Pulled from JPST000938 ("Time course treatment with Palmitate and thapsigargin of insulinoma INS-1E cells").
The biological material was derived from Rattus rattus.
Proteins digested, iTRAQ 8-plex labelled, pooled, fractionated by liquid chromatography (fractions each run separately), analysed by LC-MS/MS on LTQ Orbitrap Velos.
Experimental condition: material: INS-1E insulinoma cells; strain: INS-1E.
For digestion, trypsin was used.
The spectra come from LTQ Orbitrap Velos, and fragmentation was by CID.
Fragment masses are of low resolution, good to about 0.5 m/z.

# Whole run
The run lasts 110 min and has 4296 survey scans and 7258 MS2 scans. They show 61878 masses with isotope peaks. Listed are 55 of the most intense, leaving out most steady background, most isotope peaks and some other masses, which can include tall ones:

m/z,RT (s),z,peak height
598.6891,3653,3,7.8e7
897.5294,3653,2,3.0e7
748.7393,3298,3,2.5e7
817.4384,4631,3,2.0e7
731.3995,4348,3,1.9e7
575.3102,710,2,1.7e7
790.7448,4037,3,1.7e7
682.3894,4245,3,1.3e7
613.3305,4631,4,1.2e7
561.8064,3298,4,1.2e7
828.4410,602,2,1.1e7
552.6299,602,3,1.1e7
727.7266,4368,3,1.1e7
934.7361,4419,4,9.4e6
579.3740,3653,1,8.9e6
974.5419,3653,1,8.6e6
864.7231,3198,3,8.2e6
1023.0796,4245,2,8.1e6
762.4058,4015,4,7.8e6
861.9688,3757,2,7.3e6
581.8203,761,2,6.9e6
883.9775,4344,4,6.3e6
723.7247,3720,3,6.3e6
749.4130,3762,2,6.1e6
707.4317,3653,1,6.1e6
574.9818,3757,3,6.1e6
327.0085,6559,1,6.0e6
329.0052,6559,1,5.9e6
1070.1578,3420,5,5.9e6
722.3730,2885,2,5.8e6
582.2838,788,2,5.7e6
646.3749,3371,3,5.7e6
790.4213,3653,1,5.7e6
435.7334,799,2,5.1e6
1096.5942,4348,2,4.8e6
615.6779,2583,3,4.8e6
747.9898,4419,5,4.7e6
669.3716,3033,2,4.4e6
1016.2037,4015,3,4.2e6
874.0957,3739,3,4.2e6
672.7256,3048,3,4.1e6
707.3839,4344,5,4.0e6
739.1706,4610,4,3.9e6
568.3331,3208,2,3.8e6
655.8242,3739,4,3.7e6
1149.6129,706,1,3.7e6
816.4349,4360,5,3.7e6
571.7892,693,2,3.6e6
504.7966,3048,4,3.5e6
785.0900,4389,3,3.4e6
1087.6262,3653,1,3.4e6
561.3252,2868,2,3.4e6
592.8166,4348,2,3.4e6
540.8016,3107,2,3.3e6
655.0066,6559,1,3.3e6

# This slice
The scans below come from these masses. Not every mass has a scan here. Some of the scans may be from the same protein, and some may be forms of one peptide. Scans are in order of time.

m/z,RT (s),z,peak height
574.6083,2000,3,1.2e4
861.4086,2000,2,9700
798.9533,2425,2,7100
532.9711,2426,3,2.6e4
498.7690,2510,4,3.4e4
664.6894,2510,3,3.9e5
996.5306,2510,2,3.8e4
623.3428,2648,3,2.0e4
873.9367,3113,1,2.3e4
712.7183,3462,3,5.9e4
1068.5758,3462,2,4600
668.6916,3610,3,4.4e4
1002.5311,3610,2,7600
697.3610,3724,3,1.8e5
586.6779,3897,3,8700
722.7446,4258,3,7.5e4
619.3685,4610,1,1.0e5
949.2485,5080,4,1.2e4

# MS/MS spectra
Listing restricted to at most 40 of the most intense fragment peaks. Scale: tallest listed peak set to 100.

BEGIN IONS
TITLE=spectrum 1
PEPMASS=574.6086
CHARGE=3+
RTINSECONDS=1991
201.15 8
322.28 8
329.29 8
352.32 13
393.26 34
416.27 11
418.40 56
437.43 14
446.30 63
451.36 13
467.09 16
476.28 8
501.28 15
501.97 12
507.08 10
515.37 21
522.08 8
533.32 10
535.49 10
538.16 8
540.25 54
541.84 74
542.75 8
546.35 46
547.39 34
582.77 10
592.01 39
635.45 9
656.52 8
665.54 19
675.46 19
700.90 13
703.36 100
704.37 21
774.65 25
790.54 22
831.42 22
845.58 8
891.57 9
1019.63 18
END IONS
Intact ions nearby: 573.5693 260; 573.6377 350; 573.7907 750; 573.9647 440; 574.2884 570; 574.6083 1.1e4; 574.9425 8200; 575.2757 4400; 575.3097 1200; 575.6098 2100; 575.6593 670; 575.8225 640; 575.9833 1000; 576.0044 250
Peak labels: {"703.36": "y5", "446.30": "b5^2", "418.40": "b1", "540.25": "y4", "546.35": "b2", "592.01": "b7^2", "393.26": "y3", "774.65": "b10^2", "831.42": "y6", "790.54": "b4", "704.37": "y5 isotope", "515.37": "y8-H2O^2", "675.46": "b3", "665.54": "b8^2", "1019.63": "b6", "467.09": "y7^2", "501.28": "b6-H2O^2", "437.43": "b5-H2O^2", "352.32": "y5^2", "700.90": "b9^2", "416.27": "y6^2", "582.77": "b7-H2O^2", "891.57": "b5", "656.52": "b8-H2O^2", "322.28": "y2"}
Ranked matches:
1. [iTRAQ8plex]-LQEDTQYM[Oxidation]AM[Oxidation]R (99%)

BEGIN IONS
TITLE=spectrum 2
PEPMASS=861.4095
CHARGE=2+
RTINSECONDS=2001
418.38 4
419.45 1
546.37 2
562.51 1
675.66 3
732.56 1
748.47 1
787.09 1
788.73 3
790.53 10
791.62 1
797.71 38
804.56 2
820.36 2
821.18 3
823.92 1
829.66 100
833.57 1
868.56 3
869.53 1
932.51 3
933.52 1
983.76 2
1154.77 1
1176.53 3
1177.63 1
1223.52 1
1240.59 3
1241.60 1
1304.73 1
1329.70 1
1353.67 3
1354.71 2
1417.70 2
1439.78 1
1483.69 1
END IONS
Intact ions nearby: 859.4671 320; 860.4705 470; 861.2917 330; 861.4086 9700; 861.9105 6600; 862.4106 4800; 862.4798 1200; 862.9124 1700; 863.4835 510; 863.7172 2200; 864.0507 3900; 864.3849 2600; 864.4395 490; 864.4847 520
The same neutral mass as scan 1, in a different charge state and at about the same time. Shared peaks include that scan's b1, b3 and b4.
Peak labels: {"790.53": "b4", "418.38": "b1", "932.51": "y7", "1176.53": "y9", "675.66": "b3", "791.62": "b4 isotope", "1177.63": "y9 isotope", "419.45": "b1 isotope", "1329.70": "b8", "933.52": "y7 isotope"}
Ranked matches:
1. [iTRAQ8plex]-LQEDTQYM[Oxidation]AM[Oxidation]R (90%)

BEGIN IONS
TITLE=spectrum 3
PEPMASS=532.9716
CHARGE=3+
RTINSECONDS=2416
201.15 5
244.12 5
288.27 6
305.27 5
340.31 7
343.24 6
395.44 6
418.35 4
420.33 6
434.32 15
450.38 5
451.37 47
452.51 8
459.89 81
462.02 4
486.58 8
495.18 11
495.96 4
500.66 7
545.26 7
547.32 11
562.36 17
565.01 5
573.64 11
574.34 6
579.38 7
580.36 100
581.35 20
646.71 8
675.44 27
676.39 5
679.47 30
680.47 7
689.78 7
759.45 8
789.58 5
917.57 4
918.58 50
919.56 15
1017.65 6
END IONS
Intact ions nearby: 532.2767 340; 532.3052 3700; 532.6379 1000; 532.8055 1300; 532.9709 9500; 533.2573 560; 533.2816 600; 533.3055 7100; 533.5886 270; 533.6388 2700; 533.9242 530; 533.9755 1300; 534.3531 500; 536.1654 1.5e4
Peak labels: {"580.36": "y2", "459.89": "b5^2", "918.58": "b5", "451.37": "y1", "679.47": "y3", "675.44": "b3", "581.35": "y2 isotope", "562.36": "y2-H2O", "919.56": "b5 isotope", "434.32": "b1", "547.32": "b2", "573.64": "b7^2 or y7-H2O^2", "452.51": "y1 isotope", "680.47": "y3 isotope", "340.31": "y3^2", "1017.65": "b6", "395.44": "b4^2", "789.58": "b4", "676.39": "b3 isotope", "565.01": "b7-H2O^2", "462.02": "y5^2"}
Ranked matches:
1. [iTRAQ8plex]-ELQNEVEK[iTRAQ8plex] (99%)

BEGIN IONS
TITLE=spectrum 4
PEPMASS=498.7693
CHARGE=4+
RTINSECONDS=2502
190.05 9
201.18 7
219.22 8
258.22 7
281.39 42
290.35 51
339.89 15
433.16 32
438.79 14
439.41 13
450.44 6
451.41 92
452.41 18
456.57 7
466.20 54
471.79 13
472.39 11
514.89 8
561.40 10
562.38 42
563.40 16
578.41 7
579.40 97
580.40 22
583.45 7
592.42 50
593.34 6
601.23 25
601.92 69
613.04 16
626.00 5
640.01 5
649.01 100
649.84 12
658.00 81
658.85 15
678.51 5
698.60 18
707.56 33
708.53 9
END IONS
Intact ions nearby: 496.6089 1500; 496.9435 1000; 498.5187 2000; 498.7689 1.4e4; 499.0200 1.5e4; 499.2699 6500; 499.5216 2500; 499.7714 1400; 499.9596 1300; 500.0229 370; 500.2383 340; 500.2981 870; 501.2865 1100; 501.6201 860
Peak labels: {"649.01": "b8-H2O^2", "579.40": "y2", "451.41": "y1", "658.00": "b8^2", "290.35": "y2^2", "592.42": "b7-H2O^2", "707.56": "b9^2", "601.23": "b7^2", "580.40": "y2 isotope", "698.60": "b9-H2O^2", "452.41": "y1 isotope", "339.89": "y3^2", "561.40": "y2-H2O", "190.05": "b1", "678.51": "y3"}
Ranked matches:
1. [Acetyl]-M[Oxidation]TM[Oxidation]DK[iTRAQ8plex]SELVQK[iTRAQ8plex] (98%)

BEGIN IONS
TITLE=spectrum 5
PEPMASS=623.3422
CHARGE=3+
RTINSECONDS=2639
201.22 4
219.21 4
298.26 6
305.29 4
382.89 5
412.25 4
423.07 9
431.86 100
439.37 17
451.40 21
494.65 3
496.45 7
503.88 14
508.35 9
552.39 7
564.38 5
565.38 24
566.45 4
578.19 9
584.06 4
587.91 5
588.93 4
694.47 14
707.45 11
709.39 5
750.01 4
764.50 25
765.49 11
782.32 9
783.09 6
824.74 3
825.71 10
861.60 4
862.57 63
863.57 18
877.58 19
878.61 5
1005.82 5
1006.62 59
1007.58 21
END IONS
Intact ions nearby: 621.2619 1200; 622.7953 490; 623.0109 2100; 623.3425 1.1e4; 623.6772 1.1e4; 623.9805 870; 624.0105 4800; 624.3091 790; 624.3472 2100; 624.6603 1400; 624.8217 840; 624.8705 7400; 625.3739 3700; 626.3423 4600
Peak labels: {"431.86": "y5^2", "862.57": "y5", "1006.62": "b7", "764.50": "b5", "565.38": "y2", "451.40": "y1", "1007.58": "b7 isotope", "877.58": "b6", "863.57": "y5 isotope", "439.37": "b6^2", "503.88": "b7^2", "694.47": "y3", "707.45": "b4", "765.49": "y4", "552.39": "b8^2", "496.45": "y6^2", "878.61": "b6 isotope", "587.91": "b9^2", "709.39": "b11^2", "566.45": "y2 isotope"}
Ranked matches:
1. [iTRAQ8plex]-SSVEGLEPAENK[iTRAQ8plex] (99%)

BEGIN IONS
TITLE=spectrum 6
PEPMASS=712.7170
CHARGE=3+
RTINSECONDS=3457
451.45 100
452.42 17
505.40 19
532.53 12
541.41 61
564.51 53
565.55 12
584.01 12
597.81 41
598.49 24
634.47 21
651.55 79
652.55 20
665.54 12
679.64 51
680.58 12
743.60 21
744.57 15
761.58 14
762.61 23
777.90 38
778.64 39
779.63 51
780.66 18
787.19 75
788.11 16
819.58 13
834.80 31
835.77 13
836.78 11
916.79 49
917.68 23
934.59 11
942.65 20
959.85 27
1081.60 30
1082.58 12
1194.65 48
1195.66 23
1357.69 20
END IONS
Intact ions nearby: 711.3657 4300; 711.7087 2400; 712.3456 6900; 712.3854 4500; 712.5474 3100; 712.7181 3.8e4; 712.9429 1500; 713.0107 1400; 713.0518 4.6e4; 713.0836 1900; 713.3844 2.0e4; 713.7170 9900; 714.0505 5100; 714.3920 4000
Peak labels: {"451.45": "y1", "651.55": "y3", "787.19": "b11^2", "541.41": "b7^2", "564.51": "y2", "679.64": "b9^2", "779.63": "y4", "1194.65": "b8", "597.81": "b8^2", "777.90": "b11-H2O^2", "1081.60": "b7", "1195.66": "b8 isotope", "762.61": "y4-NH3", "743.60": "b10^2", "634.47": "b3", "652.55": "y3 isotope", "1357.69": "b9", "942.65": "y5", "505.40": "b2", "780.66": "y4 isotope", "452.42": "y1 isotope", "761.58": "y4-H2O", "819.58": "b5", "565.55": "y2 isotope", "532.53": "b7-H2O^2", "1082.58": "b7 isotope", "934.59": "b6"}
Ranked matches:
1. [iTRAQ8plex]-TVEGQDM[Oxidation]LYQSLK[iTRAQ8plex] (99%)

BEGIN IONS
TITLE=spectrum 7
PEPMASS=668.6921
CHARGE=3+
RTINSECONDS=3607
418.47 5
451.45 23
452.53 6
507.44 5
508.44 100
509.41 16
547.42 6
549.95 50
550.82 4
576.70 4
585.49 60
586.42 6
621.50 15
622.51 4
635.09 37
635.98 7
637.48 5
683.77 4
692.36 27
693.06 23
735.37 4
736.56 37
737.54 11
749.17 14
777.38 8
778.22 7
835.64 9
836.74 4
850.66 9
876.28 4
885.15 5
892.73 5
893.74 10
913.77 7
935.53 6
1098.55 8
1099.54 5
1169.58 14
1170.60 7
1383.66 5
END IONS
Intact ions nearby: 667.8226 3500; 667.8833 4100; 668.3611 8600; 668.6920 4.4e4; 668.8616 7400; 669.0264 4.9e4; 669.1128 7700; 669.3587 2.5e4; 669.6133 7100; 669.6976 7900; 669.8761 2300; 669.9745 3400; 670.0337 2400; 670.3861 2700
Peak labels: {"508.44": "y2", "585.49": "b7^2", "549.95": "b6^2", "635.09": "b8^2", "736.56": "y4", "692.36": "b9^2", "451.45": "y1", "509.41": "y2 isotope", "621.50": "y3", "749.17": "b10^2", "1169.58": "b7", "737.54": "y4 isotope", "835.64": "y5", "1098.55": "b6", "777.38": "b11^2", "1170.60": "b7 isotope", "547.42": "b2", "452.53": "y1 isotope", "935.53": "b5", "1099.54": "b6 isotope", "1383.66": "b9", "622.51": "y3 isotope", "836.74": "y5 isotope"}
Ranked matches:
1. [iTRAQ8plex]-LENC[Carbamidomethyl]NYAVDLGK[iTRAQ8plex] (99%)

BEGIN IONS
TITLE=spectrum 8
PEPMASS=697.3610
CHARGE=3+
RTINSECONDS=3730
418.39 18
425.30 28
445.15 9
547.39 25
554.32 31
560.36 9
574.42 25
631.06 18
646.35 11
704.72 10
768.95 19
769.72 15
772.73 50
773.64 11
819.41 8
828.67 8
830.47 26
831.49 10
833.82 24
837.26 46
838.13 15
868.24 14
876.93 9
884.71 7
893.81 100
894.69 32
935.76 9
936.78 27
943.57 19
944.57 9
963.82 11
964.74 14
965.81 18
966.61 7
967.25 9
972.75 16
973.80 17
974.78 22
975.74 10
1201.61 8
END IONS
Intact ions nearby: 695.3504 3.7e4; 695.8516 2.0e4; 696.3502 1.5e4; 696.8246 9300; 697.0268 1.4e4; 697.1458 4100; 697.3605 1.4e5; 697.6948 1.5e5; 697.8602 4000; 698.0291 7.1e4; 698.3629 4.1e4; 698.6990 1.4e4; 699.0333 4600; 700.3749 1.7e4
Peak labels: {"772.73": "y12^2", "837.26": "y13^2", "554.32": "y4", "425.30": "y3", "830.47": "y6", "574.42": "b7^2", "547.39": "b2", "833.82": "b11^2", "768.95": "b10^2", "943.57": "y7", "418.39": "b1", "631.06": "b8^2", "868.24": "b12-H2O^2", "646.35": "b3", "704.72": "b9^2", "831.49": "y6 isotope", "944.57": "y7 isotope", "876.93": "b12^2", "1201.61": "y9", "828.67": "y13-NH3^2"}
Ranked matches:
1. [iTRAQ8plex]-IEVSREEIFEESYR (99%)

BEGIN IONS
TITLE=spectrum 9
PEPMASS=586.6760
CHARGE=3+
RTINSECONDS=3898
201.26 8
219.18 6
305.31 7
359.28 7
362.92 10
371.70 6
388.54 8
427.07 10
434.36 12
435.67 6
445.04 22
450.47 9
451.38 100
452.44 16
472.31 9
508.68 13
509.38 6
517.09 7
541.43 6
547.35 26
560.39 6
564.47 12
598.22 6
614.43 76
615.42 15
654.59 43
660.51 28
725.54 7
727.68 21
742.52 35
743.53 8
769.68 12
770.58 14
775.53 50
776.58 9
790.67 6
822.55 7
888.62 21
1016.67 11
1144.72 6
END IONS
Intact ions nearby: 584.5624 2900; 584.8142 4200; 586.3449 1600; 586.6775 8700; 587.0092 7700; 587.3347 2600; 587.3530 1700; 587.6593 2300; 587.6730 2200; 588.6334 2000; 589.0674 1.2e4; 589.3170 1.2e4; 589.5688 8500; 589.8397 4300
Peak labels: {"451.38": "y1", "614.43": "y2", "775.53": "b4", "654.59": "b8^2", "742.52": "y3", "660.51": "b3", "547.35": "b2", "445.04": "b5^2", "888.62": "b5", "452.44": "y1 isotope", "615.42": "y2 isotope", "508.68": "b6^2", "434.36": "b1", "1016.67": "b6", "776.58": "b4 isotope", "388.54": "b4^2", "743.53": "y3 isotope", "725.54": "y3-NH3", "371.70": "y3^2", "1144.72": "b7"}
Ranked matches:
1. [iTRAQ8plex]-EIIDLQQYK[iTRAQ8plex] (99%)

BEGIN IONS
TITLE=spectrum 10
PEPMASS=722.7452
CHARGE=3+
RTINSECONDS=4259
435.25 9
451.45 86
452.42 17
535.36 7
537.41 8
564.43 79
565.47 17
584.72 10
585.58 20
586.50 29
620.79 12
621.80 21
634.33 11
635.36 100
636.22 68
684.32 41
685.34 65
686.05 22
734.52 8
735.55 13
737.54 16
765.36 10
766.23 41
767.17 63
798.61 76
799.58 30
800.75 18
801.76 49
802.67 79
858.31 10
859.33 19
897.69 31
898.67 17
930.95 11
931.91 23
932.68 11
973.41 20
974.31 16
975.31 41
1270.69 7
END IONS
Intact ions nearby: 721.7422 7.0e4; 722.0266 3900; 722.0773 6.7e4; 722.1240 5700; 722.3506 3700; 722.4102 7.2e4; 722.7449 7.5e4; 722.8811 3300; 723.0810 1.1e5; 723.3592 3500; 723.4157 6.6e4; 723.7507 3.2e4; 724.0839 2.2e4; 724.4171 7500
Peak labels: {"635.36": "b8^2 or y8^2", "451.45": "y1", "564.43": "y2", "801.76": "b11^2", "684.32": "y9^2", "897.69": "y5", "565.47": "y2 isotope", "452.42": "y1 isotope", "537.41": "b2-H2O"}
Ranked matches:
1. [iTRAQ8plex]-SYPFVNRTAVM[Dioxidation]IK[iTRAQ8plex] (85%)

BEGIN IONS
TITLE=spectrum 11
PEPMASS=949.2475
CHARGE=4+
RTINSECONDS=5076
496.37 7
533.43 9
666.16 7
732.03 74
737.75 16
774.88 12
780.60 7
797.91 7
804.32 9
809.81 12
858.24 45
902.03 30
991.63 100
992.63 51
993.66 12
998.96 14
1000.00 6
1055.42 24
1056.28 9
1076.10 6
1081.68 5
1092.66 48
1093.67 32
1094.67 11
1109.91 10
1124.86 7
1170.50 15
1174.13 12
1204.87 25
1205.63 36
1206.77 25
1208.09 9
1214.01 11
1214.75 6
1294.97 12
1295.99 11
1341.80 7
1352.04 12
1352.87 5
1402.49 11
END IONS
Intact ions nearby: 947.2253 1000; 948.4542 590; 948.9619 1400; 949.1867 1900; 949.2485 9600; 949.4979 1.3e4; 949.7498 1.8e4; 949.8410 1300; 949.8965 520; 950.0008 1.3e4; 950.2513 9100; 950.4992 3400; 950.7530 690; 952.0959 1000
Peak labels: {"991.63": "y8", "732.03": "b10^2", "992.63": "y8 isotope", "1092.66": "y9", "1205.63": "y10", "1093.67": "y9 isotope", "1204.87": "b19-H2O^2", "1206.77": "y10 isotope", "1055.42": "b16^2", "1170.50": "b18^2", "998.96": "b15^2", "1294.97": "b20^2", "1352.04": "b21^2", "1402.49": "b22^2", "1214.01": "b19^2", "533.43": "b2", "496.37": "y8^2"}
Ranked matches:
1. [iTRAQ8plex]-IN[Deamidated]SQRPFNAEPPPELLTESYITPNPIFFTR (60%)
2. [iTRAQ8plex]-INSQRPFN[Deamidated]AEPPPELLTESYITPNPIFFTR (25%)

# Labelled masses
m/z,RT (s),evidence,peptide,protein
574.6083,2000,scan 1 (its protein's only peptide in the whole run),[iTRAQ8plex]-LQEDTQYM[Oxidation]AM[Oxidation]R,Rfx2 (rests on one peptide)
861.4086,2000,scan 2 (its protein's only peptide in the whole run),[iTRAQ8plex]-LQEDTQYM[Oxidation]AM[Oxidation]R,Rfx2 (rests on one peptide)
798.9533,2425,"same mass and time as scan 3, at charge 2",[iTRAQ8plex]-ELQNEVEK[iTRAQ8plex],Pabpn1
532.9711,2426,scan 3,[iTRAQ8plex]-ELQNEVEK[iTRAQ8plex],Pabpn1
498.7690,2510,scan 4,[Acetyl]-M[Oxidation]TM[Oxidation]DK[iTRAQ8plex]SELVQK[iTRAQ8plex],Ywhab
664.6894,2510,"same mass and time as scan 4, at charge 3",[Acetyl]-M[Oxidation]TM[Oxidation]DK[iTRAQ8plex]SELVQK[iTRAQ8plex],Ywhab
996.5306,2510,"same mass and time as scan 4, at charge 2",[Acetyl]-M[Oxidation]TM[Oxidation]DK[iTRAQ8plex]SELVQK[iTRAQ8plex],Ywhab
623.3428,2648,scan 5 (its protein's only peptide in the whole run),[iTRAQ8plex]-SSVEGLEPAENK[iTRAQ8plex],Srp14 (rests on one peptide)
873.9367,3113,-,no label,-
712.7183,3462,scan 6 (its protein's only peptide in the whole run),[iTRAQ8plex]-TVEGQDM[Oxidation]LYQSLK[iTRAQ8plex],Ap1b1 (rests on one peptide)
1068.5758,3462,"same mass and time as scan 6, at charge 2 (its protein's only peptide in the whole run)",[iTRAQ8plex]-TVEGQDM[Oxidation]LYQSLK[iTRAQ8plex],Ap1b1 (rests on one peptide)
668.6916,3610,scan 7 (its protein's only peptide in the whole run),[iTRAQ8plex]-LENC[Carbamidomethyl]NYAVDLGK[iTRAQ8plex],Lcp1 (rests on one peptide)
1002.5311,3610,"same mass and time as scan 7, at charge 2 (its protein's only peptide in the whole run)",[iTRAQ8plex]-LENC[Carbamidomethyl]NYAVDLGK[iTRAQ8plex],Lcp1 (rests on one peptide)
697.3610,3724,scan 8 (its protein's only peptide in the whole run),[iTRAQ8plex]-IEVSREEIFEESYR,Smurf2 (rests on one peptide)
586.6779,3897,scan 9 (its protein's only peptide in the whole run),[iTRAQ8plex]-EIIDLQQYK[iTRAQ8plex],Vav3 (rests on one peptide)
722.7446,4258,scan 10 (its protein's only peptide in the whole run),[iTRAQ8plex]-SYPFVNRTAVM[Dioxidation]IK[iTRAQ8plex],Terf2 (rests on one peptide)
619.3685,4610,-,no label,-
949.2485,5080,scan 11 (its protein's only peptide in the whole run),[iTRAQ8plex]-IN[Deamidated]SQRPFNAEPPPELLTESYITPNPIFFTR (site uncertain),Suox (rests on one peptide)